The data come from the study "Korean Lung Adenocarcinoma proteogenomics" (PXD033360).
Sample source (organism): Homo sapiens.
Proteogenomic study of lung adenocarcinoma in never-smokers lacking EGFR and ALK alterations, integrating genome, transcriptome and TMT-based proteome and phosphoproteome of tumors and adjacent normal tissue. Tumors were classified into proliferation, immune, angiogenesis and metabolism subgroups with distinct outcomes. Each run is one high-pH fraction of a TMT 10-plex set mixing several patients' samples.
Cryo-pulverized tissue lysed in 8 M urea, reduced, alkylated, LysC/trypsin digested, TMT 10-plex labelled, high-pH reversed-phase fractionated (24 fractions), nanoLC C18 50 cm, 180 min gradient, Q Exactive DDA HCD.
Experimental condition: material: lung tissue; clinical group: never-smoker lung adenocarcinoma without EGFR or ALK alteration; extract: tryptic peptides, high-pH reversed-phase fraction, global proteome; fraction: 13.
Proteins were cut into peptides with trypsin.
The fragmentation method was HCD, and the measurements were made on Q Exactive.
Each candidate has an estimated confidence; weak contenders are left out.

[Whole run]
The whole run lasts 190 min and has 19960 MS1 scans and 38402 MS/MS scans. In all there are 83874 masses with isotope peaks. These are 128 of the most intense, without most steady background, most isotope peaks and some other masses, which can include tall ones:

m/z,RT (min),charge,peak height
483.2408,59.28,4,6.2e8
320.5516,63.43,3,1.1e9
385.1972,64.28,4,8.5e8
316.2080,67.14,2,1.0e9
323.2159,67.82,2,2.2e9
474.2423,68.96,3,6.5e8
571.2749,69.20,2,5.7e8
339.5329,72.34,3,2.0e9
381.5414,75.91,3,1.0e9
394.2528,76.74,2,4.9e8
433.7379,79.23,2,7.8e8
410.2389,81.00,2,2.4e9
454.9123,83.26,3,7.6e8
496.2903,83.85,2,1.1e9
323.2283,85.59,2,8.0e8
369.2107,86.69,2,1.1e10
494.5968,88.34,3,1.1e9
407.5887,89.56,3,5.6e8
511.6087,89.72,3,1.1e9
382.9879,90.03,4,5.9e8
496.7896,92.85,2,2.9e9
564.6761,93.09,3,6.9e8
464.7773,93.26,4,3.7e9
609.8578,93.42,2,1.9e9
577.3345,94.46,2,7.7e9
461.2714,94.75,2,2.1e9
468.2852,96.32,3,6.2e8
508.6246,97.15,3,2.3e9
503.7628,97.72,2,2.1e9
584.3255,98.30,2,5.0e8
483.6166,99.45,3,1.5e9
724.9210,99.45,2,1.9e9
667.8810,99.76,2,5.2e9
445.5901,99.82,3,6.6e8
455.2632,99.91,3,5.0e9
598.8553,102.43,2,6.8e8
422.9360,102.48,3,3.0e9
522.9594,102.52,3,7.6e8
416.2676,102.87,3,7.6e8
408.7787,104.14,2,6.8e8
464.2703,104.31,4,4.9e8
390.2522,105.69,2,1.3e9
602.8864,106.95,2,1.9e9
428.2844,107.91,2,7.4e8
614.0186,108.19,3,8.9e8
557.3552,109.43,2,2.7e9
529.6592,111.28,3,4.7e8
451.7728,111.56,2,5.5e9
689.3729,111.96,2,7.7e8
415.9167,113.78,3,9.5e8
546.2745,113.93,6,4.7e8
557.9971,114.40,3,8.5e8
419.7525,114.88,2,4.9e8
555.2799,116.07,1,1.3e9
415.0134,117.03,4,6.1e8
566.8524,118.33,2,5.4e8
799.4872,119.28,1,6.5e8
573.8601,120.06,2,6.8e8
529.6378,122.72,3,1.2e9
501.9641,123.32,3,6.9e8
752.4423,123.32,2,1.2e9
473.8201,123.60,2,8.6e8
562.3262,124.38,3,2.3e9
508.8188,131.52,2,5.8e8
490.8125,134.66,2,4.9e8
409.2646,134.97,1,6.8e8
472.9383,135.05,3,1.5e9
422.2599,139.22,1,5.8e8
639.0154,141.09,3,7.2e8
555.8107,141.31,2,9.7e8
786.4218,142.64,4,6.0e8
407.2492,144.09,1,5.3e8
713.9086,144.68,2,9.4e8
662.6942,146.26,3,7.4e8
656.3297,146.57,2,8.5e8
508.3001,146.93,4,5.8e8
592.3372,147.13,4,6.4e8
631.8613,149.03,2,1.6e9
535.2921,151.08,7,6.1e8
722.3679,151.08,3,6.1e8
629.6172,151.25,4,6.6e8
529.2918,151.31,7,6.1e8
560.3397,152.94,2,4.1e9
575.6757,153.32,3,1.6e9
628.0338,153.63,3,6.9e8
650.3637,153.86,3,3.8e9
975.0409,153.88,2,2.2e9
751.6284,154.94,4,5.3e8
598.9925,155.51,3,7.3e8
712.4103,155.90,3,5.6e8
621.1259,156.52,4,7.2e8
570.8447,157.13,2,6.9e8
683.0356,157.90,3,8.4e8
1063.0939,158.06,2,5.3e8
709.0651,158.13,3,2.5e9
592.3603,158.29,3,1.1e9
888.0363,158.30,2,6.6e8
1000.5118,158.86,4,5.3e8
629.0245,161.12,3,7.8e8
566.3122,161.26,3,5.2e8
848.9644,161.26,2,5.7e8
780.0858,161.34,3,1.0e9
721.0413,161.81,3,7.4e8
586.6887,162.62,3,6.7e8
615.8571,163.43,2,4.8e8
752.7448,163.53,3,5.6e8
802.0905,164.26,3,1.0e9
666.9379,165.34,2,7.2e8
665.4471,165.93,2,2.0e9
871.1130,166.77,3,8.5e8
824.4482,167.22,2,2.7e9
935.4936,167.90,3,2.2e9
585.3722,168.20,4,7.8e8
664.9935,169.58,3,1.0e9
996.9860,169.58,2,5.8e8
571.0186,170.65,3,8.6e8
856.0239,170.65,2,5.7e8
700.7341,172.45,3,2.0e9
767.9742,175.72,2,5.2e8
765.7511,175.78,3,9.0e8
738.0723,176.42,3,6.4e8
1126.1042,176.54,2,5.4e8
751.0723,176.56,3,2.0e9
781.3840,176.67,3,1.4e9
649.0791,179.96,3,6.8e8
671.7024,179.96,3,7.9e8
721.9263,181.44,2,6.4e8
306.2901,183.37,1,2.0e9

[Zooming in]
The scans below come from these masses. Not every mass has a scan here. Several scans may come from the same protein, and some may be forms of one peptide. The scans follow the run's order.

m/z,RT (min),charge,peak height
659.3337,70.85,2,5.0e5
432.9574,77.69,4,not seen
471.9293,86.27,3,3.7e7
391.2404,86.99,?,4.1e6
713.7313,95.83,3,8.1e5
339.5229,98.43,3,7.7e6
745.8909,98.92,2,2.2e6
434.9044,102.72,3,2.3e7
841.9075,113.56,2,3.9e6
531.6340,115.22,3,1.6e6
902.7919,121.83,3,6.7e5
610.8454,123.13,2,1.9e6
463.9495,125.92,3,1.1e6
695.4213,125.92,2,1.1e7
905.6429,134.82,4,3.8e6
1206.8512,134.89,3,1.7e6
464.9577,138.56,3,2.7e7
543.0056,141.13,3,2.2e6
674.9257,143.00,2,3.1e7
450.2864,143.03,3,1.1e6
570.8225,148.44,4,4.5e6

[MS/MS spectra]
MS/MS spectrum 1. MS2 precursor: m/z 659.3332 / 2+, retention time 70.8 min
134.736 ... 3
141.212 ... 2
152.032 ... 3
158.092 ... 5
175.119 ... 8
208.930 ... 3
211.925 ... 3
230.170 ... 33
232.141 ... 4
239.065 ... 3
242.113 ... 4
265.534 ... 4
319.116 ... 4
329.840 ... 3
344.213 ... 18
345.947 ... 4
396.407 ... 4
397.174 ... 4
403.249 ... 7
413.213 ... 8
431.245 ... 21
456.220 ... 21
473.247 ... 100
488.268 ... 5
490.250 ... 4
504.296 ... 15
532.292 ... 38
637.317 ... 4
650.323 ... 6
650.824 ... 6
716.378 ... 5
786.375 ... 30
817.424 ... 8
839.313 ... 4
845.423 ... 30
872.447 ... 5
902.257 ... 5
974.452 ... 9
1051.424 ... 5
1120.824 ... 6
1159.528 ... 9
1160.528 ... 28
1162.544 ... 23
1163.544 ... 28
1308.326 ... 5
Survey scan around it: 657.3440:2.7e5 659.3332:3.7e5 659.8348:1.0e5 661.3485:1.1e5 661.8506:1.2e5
Assignment: [+229.1629]-NSTPSEPGSGR
Estimated confidence: 0.99
Annotation: 158.09 is y1-NH3, 175.12 is y1, 230.17 is whole tag, 232.14 is y2, 242.11 is internal PGS, 344.21 is b1, 403.25 is a2, 431.25 is b2, 456.22 is y5-NH3, 473.25 is y5, 504.30 is a3, 532.29 is b3, 650.32 is prec-H2O++, 650.82 is prec-NH3++, 716.38 is b5, 786.38 is y8, 817.42 is a6, 845.42 is b6, 974.45 is y10

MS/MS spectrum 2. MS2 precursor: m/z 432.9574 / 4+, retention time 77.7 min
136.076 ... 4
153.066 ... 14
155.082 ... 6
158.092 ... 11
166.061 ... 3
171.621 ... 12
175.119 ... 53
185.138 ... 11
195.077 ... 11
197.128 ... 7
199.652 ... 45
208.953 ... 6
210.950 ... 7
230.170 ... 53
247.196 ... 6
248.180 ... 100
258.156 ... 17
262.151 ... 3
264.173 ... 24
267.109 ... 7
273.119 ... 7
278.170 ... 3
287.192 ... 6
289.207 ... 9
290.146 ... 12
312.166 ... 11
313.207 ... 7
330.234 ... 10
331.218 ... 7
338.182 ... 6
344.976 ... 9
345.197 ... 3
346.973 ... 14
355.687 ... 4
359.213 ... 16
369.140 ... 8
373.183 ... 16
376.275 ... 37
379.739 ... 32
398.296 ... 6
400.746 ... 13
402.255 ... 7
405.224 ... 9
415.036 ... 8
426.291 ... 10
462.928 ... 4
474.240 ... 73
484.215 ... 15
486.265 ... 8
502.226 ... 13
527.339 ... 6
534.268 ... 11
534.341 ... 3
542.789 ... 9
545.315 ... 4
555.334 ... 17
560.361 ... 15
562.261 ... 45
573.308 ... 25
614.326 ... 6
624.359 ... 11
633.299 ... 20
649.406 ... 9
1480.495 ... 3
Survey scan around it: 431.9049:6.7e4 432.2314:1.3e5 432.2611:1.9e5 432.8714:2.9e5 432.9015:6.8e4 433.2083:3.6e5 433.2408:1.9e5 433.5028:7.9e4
Assignment: unidentified

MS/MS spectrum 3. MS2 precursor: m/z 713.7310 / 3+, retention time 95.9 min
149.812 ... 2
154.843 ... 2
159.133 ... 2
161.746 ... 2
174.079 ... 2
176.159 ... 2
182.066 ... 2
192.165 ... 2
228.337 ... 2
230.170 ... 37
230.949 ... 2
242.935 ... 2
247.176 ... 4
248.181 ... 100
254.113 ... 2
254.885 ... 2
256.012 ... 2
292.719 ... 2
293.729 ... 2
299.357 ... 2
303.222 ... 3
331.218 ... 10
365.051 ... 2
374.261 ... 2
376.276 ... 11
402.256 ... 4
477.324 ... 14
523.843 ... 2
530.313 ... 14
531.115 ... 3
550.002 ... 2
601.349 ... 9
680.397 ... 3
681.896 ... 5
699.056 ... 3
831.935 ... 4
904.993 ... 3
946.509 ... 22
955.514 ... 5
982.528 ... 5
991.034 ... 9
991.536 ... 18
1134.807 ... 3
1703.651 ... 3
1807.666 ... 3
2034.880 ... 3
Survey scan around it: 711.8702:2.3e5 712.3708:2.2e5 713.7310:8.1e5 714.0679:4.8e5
Assignment: no confident match

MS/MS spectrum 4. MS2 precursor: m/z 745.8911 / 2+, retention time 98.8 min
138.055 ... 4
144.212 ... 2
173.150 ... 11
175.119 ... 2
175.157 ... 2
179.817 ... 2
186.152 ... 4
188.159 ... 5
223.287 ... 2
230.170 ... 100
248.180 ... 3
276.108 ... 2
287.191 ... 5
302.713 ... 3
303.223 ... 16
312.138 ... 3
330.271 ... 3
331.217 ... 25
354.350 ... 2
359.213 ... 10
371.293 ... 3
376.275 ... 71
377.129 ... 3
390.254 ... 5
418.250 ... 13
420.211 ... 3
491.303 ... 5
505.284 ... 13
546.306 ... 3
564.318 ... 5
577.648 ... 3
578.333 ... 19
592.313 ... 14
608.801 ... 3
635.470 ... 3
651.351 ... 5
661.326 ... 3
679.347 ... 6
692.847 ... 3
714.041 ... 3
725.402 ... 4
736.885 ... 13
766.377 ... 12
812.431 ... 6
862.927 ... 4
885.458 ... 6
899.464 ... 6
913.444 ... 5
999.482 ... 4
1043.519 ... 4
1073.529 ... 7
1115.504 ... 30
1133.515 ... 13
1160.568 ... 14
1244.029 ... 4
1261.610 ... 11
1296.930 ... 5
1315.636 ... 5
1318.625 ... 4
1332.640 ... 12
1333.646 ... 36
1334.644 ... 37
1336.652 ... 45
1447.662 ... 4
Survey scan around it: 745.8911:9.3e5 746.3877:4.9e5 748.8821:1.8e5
Assignment: [+229.1629]-TSSSSSFSDK[+229.1629]
Estimated confidence: 0.99
Annotation: 230.17 is whole tag, 303.22 is a1, 331.22 is b1, 376.28 is y1, 390.25 is a2, 418.25 is b2, 491.30 is y2, 505.28 is b3, 564.32 is a4, 578.33 is y3, 592.31 is b4, 651.35 is a5, 679.35 is b5, 725.40 is y4, 736.89 is prec-H2O++, 766.38 is b6, 812.43 is y5, 899.46 is y6, 913.44 is b7, 1073.53 is y8, 1115.50 is b9, 1160.57 is y9

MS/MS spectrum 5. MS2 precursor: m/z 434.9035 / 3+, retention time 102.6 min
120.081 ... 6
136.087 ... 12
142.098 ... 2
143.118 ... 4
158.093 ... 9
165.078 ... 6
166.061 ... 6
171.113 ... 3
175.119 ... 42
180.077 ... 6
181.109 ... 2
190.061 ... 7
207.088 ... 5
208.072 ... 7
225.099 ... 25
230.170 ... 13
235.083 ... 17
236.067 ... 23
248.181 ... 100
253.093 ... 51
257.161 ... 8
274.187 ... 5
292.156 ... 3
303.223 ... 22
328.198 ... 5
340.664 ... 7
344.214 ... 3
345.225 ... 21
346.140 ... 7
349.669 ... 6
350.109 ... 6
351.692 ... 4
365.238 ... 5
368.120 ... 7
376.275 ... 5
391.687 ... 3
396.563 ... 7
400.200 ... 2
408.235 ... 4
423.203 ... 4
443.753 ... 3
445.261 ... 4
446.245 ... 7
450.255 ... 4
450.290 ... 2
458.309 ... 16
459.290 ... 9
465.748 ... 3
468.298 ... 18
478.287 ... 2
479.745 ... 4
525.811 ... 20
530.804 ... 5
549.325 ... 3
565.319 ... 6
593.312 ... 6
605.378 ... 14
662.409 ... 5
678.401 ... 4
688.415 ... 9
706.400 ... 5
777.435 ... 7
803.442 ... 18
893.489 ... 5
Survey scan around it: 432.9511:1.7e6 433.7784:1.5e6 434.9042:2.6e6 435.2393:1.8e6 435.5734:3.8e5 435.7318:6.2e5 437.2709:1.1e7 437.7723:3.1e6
Assignment: [+229.1629]-DHDTFLAVR
Estimated confidence: 0.70
Annotation: 120.08 is imm F, 158.09 is y1-NH3, 175.12 is y1, 230.17 is whole tag, 257.16 is y2-NH3, 274.19 is y2, 328.20 is y3-NH3, 340.66 is b4-H2O++, 345.23 is y3, 349.67 is b4++, 423.20 is b5++, 458.31 is y4, 479.75 is b6++, 605.38 is y5, 688.42 is y6-H2O, 803.44 is y7-H2O

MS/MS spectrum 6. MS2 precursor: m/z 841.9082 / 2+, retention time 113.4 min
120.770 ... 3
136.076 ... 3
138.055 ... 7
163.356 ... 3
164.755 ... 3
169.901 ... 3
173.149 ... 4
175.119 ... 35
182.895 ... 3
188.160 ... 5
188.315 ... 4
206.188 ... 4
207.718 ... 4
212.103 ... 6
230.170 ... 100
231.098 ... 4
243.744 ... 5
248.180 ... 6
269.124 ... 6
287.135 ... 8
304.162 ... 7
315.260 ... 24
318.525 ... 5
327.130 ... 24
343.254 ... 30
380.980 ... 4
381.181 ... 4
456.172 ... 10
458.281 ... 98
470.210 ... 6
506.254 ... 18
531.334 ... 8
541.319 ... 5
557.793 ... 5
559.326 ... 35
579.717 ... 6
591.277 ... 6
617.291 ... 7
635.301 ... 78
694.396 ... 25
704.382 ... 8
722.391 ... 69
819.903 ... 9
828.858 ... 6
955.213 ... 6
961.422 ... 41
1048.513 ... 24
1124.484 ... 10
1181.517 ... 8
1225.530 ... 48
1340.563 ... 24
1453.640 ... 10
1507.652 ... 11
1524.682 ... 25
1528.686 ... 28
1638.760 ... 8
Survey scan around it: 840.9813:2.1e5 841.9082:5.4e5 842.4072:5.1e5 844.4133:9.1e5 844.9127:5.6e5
Assignment: [+229.1629]-LDTYPNDETTER
Estimated confidence: 0.99
Annotation: 136.08 is imm Y, 175.12 is y1, 212.10 is internal PN, 230.17 is whole tag, 231.10 is internal ET, 287.14 is y2-NH3, 304.16 is y2, 315.26 is a1, 327.13 is internal PND, 343.25 is b1, 456.17 is internal PNDE, 458.28 is b2, 506.25 is y4, 531.33 is a3, 541.32 is b3-H2O, 559.33 is b3, 617.29 is y5-H2O, 635.30 is y5, 694.40 is a4, 704.38 is b4-H2O, 722.39 is b4, 961.42 is y8, 1048.51 is b7, 1124.48 is y9, 1225.53 is y10, 1340.56 is y11

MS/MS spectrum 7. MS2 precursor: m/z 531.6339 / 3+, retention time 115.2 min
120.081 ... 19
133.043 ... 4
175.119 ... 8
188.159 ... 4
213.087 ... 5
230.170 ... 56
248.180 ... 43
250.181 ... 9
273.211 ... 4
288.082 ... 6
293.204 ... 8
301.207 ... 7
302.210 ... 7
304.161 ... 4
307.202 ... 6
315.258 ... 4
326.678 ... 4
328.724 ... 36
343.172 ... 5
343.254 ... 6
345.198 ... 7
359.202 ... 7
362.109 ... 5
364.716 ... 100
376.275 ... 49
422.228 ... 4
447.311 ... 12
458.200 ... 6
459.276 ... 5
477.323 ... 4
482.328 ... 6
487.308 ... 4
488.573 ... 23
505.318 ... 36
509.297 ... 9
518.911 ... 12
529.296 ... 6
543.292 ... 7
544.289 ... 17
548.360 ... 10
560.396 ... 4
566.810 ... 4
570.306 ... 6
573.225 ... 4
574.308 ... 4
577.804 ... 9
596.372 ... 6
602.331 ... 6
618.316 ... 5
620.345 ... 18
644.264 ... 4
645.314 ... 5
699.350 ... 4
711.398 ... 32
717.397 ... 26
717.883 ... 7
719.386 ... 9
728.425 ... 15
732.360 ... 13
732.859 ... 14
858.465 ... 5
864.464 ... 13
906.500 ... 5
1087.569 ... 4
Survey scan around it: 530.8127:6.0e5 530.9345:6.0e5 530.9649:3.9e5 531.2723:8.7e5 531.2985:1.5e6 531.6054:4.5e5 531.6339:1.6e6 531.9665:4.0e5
Assignment: [+229.1629]-LRNDFPDEK[+229.1629] picked at isotope +1
Estimated confidence: 0.99
Annotation: 120.08 is imm F, 213.09 is internal PD, 230.17 is whole tag, 250.18 is b2++, 307.20 is b3++, 315.26 is a1, 343.25 is b1, 359.20 is y4++, 364.72 is b4++, 376.28 is y1, 482.33 is b2-NH3, 487.31 is y2-H2O, 505.32 is y2, 544.29 is b7++, 596.37 is b3-NH3, 602.33 is y3-H2O, 620.35 is y3, 711.40 is b4-NH3, 717.40 is y4, 728.43 is b4, 858.47 is b5-NH3, 864.46 is y5, 1087.57 is b7

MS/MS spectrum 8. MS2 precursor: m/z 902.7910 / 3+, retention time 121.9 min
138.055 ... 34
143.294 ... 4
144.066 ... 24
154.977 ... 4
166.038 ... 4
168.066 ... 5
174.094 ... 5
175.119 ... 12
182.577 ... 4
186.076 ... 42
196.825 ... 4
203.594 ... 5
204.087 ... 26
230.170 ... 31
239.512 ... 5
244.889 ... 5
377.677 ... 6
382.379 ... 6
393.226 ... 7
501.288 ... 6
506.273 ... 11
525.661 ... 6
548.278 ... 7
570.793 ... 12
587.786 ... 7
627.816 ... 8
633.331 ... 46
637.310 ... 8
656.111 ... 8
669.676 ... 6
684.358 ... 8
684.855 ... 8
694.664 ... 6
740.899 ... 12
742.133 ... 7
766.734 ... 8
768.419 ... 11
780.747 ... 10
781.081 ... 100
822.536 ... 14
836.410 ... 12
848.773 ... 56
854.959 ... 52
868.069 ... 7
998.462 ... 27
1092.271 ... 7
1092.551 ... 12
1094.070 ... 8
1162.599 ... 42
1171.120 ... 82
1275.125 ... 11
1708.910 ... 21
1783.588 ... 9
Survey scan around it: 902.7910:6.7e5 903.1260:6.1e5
Assignment: [+229.1629]-AEAGARPEENLILDAQATSR and O-linked sugar of composition HexNAc1Hex1 (+365.132 Da), position not fixed by the fragments
Estimated confidence: 0.90
Annotation: 138.06 is HexNAc fragment, 144.07 is HexNAc fragment, 168.07 is HexNAc-2H2O, 175.12 is y1, 186.08 is HexNAc-H2O, 204.09 is HexNAc, 230.17 is whole tag, 393.23 is b6++, 501.29 is b3, 506.27 is b8++, 570.79 is b9++, 627.82 is b10++, 633.33 is y6, 684.36 is b11++, 684.86 is b11++ iso1, 740.90 is b12++, 768.42 is b6-NH3, 781.08 is Y0+++, 848.77 is Y1+++, 854.96 is b14++, 1171.12 is Y0++, 1708.91 is b14

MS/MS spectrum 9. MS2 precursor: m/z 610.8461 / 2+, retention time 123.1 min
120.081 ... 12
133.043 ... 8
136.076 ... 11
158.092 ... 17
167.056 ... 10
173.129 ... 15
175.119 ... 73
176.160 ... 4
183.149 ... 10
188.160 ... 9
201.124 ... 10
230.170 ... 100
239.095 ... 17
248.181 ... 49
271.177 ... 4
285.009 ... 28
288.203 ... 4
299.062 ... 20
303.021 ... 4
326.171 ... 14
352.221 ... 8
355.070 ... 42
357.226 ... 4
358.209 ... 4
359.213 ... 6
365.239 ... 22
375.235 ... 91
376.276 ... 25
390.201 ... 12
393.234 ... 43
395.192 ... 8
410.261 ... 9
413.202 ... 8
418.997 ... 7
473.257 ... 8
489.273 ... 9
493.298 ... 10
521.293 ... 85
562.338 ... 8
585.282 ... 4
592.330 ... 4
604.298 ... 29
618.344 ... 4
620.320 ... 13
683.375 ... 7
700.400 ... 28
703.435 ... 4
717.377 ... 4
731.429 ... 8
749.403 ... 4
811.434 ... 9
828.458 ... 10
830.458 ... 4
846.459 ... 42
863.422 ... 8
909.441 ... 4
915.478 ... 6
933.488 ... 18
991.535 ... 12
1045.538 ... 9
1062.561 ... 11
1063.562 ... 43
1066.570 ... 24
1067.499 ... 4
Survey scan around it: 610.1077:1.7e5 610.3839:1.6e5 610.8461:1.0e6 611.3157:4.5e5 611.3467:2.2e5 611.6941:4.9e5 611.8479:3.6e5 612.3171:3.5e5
Assignment: [+229.1629]-YQPIDSIR
Estimated confidence: 0.99
Annotation: 136.08 is imm Y, 158.09 is y1-NH3, 173.13 is internal SI-CO, 175.12 is y1, 201.12 is internal SI, 230.17 is whole tag, 271.18 is y2-NH3, 288.20 is y2, 326.17 is internal PID, 357.23 is y3-H2O, 358.21 is y3-NH3, 365.24 is a1, 375.24 is y3, 393.23 is b1, 413.20 is internal PIDS, 493.30 is a2, 521.29 is b2, 618.34 is b3, 683.38 is y6-NH3, 700.40 is y6, 703.44 is a4, 731.43 is b4, 811.43 is y7-NH3, 828.46 is y7, 846.46 is b5, 915.48 is b6-H2O, 933.49 is b6

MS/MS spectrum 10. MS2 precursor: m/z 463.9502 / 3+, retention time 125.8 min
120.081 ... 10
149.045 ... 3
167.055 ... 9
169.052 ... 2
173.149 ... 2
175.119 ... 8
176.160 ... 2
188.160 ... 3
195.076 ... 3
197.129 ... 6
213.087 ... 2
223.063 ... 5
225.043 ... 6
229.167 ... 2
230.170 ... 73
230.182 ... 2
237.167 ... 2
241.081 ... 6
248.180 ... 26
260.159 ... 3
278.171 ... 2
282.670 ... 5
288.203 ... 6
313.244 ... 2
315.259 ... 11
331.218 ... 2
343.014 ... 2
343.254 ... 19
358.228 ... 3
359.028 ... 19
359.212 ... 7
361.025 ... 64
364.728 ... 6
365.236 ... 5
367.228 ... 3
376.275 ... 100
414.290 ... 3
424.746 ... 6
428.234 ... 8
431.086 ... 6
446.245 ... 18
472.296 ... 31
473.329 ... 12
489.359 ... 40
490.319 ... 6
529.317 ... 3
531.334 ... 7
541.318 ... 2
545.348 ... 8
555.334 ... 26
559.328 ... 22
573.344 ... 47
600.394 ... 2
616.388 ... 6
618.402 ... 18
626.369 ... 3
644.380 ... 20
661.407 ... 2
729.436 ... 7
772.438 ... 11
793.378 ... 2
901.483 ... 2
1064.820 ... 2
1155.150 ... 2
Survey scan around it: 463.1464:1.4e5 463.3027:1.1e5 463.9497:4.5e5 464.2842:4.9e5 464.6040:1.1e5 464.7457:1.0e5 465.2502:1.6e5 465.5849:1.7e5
Assignment: [+229.1629]-IETAQELK[+229.1629]
Estimated confidence: 0.99
Annotation: 230.17 is whole tag, 315.26 is a1, 343.25 is b1, 364.73 is y4-H2O++, 376.28 is y1, 472.30 is b2, 489.36 is y2, 545.35 is a3, 555.33 is b3-H2O, 573.34 is b3, 600.39 is y3-H2O, 616.39 is a4, 618.40 is y3, 626.37 is b4-H2O, 644.38 is b4, 729.44 is y4-NH3, 772.44 is b5, 901.48 is b6

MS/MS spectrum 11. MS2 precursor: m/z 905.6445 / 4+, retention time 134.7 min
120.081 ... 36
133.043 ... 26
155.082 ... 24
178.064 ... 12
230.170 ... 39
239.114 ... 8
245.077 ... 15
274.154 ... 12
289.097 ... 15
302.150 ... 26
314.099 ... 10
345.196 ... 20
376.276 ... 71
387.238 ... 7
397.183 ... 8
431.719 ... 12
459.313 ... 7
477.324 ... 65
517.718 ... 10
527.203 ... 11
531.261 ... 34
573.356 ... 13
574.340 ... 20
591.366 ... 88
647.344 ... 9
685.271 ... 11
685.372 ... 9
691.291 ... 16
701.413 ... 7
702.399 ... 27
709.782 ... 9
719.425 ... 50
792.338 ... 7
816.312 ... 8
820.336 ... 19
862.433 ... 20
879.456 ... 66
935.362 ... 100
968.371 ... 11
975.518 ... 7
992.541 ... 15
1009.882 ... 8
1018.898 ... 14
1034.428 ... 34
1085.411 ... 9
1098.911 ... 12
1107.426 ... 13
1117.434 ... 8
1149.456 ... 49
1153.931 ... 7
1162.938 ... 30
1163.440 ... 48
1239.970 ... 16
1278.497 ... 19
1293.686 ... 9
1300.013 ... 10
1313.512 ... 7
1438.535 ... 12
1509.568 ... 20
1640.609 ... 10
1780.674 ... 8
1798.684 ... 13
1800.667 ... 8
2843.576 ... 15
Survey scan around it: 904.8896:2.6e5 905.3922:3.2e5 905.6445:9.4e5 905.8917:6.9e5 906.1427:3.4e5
Assignment: [+229.1629]-DGEC[+57.0215]EDVDEC[+57.0215]AMGTHTC[+57.0215]QPGFLC[+57.0215]QNTK[+229.1629] picked at isotope +2
Estimated confidence: 0.99
Annotation: 120.08 is imm F, 133.04 is imm C(cam), 155.08 is internal PG, 230.17 is whole tag, 239.11 is internal TH, 245.08 is internal ED, 289.10 is internal C[+57.0215]Q, 302.15 is internal PGF, 345.20 is b1, 376.28 is y1, 397.18 is internal GTHT, 431.72 is y5-NH3++, 459.31 is y2-H2O, 477.32 is y2, 527.20 is internal HTC[+57.0215]Q, 531.26 is b3, 573.36 is y3-H2O, 574.34 is y3-NH3, 591.37 is y3, 647.34 is y9++, 691.29 is b4, 701.41 is y4-H2O, 702.40 is y4-NH3, 719.43 is y4, 792.34 is a5, 820.34 is b5, 862.43 is y5-NH3, 879.46 is y5, 935.36 is b6, 968.37 is b15++, 975.52 is y6-NH3, 992.54 is y6, 1009.88 is b16-H2O++, 1018.90 is b16++, 1034.43 is b7, 1098.91 is b17++, 1149.46 is b8, 1153.93 is b18-H2O++, 1162.94 is b18++, 1163.44 is b18++ iso1, 1239.97 is b20++, 1278.50 is b9, 1293.69 is y9, 1313.51 is b21++, 1438.54 is b10, 1509.57 is b11, 1640.61 is b12, 1780.67 is b14-H2O, 1798.68 is b14

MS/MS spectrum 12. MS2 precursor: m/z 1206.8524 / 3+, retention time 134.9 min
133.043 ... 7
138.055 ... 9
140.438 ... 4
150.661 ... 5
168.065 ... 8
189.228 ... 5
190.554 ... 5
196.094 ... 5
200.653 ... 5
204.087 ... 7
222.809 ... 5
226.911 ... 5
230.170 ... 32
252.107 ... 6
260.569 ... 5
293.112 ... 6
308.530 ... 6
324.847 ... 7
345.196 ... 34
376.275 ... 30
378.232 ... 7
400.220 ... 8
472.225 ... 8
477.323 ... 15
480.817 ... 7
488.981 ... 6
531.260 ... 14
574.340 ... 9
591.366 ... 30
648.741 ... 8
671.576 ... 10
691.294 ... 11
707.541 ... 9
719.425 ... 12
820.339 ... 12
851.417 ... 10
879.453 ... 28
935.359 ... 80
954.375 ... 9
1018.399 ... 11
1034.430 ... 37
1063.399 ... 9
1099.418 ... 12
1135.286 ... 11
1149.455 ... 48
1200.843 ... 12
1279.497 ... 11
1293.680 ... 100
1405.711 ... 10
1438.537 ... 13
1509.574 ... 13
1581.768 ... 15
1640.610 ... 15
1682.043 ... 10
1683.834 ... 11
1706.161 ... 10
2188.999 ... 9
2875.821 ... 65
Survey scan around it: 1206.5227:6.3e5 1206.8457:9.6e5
Assignment: [+229.1629]-DGEC[+57.0215]EDVDEC[+57.0215]AMGTHTC[+57.0215]QPGFLC[+57.0215]QNTK[+229.1629] picked at isotope +1
Estimated confidence: 0.99
Annotation: 133.04 is imm C(cam), 230.17 is whole tag, 345.20 is b1, 376.28 is y1, 477.32 is y2, 531.26 is b3, 574.34 is y3-NH3, 591.37 is y3, 691.29 is b4, 719.43 is y4, 820.34 is b5, 879.45 is y5, 935.36 is b6, 1034.43 is b7, 1149.46 is b8, 1200.84 is prec-NH3+++, 1293.68 is y9, 1438.54 is b10, 1509.57 is b11, 1581.77 is y11, 1640.61 is b12

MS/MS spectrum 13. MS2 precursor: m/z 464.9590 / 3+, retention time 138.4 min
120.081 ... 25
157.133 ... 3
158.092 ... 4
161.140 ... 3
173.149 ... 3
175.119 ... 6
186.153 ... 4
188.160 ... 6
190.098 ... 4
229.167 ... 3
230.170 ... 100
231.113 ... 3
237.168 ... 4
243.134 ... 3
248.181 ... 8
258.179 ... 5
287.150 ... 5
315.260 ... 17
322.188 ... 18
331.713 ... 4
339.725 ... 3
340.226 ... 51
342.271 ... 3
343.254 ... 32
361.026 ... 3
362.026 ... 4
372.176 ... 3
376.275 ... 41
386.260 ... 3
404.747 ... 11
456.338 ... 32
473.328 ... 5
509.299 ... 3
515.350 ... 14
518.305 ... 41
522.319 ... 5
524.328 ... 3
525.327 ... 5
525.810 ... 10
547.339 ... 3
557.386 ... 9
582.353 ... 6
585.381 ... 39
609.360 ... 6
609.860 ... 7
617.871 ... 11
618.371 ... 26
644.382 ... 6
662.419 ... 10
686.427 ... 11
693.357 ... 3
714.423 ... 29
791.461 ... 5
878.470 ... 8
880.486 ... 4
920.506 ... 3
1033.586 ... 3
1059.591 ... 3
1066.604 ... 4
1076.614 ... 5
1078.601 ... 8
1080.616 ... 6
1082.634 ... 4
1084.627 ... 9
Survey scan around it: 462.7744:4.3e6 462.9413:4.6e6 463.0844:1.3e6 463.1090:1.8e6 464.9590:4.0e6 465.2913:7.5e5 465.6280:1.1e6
Assignment: [+229.1629]-ILEEFRK[+229.1629]
Estimated confidence: 0.98
Annotation: 120.08 is imm F, 230.17 is whole tag, 243.13 is internal LE, 258.18 is y2-NH3++, 315.26 is a1, 331.71 is y3-NH3++, 340.23 is y3++, 343.25 is b1, 372.18 is internal LEE, 376.28 is y1, 404.75 is y4++, 456.34 is b2, 509.30 is b6++, 515.35 is y2-NH3, 525.81 is y6++, 557.39 is a3, 585.38 is b3, 662.42 is y3-NH3, 686.43 is a4, 714.42 is b4, 791.46 is y4-NH3, 920.51 is y5-NH3, 1033.59 is y6-NH3

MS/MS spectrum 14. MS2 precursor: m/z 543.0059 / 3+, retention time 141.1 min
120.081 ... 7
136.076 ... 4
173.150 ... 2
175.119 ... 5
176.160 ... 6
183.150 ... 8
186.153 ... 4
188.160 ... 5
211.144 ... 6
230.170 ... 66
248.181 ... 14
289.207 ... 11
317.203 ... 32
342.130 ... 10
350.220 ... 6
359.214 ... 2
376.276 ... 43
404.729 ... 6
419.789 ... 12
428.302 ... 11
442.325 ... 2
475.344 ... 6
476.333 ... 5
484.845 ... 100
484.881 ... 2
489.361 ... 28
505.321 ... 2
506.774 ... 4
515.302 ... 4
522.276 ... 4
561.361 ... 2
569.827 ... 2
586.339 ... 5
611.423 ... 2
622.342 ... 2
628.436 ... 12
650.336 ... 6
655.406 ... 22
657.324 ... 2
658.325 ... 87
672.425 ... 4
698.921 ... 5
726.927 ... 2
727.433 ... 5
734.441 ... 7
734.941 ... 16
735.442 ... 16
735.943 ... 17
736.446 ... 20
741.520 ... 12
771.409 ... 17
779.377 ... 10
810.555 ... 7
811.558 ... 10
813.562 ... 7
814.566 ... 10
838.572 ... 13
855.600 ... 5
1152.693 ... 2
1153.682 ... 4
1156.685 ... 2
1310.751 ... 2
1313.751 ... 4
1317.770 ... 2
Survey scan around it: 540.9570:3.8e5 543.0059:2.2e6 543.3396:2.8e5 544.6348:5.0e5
Assignment: [+229.1629]-SPEDLPLRLK[+229.1629] picked at isotope +1
Estimated confidence: 0.99
Annotation: 183.15 is internal LP-CO, 211.14 is internal LP, 230.17 is whole tag, 289.21 is a1, 317.20 is b1, 342.13 is internal PED, 376.28 is y1, 419.79 is y5-NH3++, 428.30 is y5++, 476.33 is y6-NH3++, 484.85 is y6++, 489.36 is y2, 515.30 is a3, 628.44 is y3-NH3, 655.41 is y9++, 658.33 is b4, 741.52 is y4-NH3, 771.41 is b5, 838.57 is y5-NH3, 855.60 is y5

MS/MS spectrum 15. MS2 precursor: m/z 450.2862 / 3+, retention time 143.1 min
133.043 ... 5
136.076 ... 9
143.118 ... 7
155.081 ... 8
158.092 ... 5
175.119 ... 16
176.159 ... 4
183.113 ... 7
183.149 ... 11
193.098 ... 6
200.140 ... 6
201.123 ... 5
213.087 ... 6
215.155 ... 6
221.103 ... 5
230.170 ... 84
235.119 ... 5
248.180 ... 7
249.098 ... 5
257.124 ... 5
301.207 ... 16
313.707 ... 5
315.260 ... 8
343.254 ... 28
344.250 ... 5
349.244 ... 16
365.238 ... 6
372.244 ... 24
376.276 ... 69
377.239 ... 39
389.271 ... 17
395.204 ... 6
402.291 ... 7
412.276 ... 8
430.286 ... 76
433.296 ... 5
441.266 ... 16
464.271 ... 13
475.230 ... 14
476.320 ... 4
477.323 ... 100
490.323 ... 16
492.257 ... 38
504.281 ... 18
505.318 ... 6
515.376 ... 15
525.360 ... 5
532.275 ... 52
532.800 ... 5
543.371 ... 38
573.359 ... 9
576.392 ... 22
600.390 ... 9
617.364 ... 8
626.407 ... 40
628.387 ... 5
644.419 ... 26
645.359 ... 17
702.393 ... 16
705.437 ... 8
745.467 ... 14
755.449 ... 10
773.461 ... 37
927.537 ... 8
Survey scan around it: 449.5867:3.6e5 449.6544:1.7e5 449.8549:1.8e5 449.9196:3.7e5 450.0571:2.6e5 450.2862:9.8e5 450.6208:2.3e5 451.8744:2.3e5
Assignment: [+229.1629]-LSITEVTK[+229.1629]
Estimated confidence: 0.99
Annotation: 183.11 is internal SI-H2O, 201.12 is internal SI, 230.17 is whole tag, 315.26 is a1, 343.25 is b1, 376.28 is y1, 402.29 is a2, 412.28 is b2-H2O, 430.29 is b2, 477.32 is y2, 515.38 is a3, 525.36 is b3-H2O, 543.37 is b3, 576.39 is y3, 626.41 is b4-H2O, 644.42 is b4, 705.44 is y4, 745.47 is a5, 755.45 is b5-H2O, 773.46 is b5

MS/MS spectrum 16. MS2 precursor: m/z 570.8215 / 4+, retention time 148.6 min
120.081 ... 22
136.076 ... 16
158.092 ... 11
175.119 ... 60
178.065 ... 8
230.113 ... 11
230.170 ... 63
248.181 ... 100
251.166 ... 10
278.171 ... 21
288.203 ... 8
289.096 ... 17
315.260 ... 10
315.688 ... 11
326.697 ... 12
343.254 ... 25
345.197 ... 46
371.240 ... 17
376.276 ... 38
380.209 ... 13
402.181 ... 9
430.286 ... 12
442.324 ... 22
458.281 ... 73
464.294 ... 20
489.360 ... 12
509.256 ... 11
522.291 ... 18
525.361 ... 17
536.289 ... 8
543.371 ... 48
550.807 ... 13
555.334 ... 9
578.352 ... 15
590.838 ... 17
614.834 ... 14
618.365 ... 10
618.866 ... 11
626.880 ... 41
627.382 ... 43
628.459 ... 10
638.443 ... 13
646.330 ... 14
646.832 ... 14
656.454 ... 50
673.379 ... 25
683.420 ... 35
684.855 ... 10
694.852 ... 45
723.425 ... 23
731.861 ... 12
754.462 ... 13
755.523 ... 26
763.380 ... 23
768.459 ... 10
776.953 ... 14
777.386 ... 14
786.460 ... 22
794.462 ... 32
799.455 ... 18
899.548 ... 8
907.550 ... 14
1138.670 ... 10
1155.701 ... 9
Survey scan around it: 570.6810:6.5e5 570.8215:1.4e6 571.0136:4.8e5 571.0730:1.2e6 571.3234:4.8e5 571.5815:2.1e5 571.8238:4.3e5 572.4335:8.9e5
Assignment: [+229.1629]-LVTLVHC[+57.0215]QLVEEEGRIR
Estimated confidence: 0.99
Annotation: 158.09 is y1-NH3, 175.12 is y1, 230.17 is whole tag, 251.17 is y4++, 288.20 is y2, 315.26 is a1, 315.69 is y5++, 343.25 is b1, 380.21 is y6++, 402.18 is internal C[+57.0215]QL, 442.32 is b2, 509.26 is y12+++, 525.36 is b3-H2O, 543.37 is b3, 550.81 is y9++, 590.84 is b8++, 614.83 is y10++, 628.46 is a4, 638.44 is b4-H2O, 656.45 is b4, 694.85 is y11++, 755.52 is b5, 763.38 is y12++

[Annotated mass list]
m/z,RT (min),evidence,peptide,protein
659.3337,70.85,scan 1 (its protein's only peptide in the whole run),[+229.1629]-NSTPSEPGSGR,HDGF (rests on one peptide)
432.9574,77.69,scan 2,unknown,-
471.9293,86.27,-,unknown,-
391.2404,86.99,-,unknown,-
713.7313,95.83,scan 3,unknown,-
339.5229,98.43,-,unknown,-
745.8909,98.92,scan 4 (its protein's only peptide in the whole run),[+229.1629]-TSSSSSFSDK[+229.1629],MLLT1 (rests on one peptide)
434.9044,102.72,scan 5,[+229.1629]-DHDTFLAVR (uncertain),"LMAN2, if the peptide is right"
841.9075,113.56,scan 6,[+229.1629]-LDTYPNDETTER,LMAN2
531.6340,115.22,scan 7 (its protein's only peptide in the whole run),[+229.1629]-LRNDFPDEK[+229.1629] picked at isotope +1,GDE1 (rests on one peptide)
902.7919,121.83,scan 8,[+229.1629]-AEAGARPEENLILDAQATSR with O-linked sugar of composition HexNAc1Hex1 (+365.132 Da) (unlocalised),FBLN2
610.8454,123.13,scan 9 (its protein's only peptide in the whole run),[+229.1629]-YQPIDSIR,ANO10 (rests on one peptide)
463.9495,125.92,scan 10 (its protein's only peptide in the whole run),[+229.1629]-IETAQELK[+229.1629],NUP58 (rests on one peptide)
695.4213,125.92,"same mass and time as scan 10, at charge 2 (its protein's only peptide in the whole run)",[+229.1629]-IETAQELK[+229.1629],NUP58 (rests on one peptide)
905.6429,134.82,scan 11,[+229.1629]-DGEC[+57.0215]EDVDEC[+57.0215]AMGTHTC[+57.0215]QPGFLC[+57.0215]QNTK[+229.1629] picked at isotope +2,FBLN2
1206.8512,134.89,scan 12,[+229.1629]-DGEC[+57.0215]EDVDEC[+57.0215]AMGTHTC[+57.0215]QPGFLC[+57.0215]QNTK[+229.1629] picked at isotope +1,FBLN2
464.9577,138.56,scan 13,[+229.1629]-ILEEFRK[+229.1629],NAA15
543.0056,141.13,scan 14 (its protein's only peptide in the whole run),[+229.1629]-SPEDLPLRLK[+229.1629] picked at isotope +1,WFS1 (rests on one peptide)
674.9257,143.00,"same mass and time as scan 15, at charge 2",[+229.1629]-LSITEVTK[+229.1629],MYO1D
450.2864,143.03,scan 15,[+229.1629]-LSITEVTK[+229.1629],MYO1D
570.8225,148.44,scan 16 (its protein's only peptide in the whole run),[+229.1629]-LVTLVHC[+57.0215]QLVEEEGRIR,RC3H1 (rests on one peptide)

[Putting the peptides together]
- Scans 8, 11 and 12: 2 peptides of Fibulin-2 (FBLN2, P98095). These scans cover residues 330-349 and 759-785 of its 1184 residues.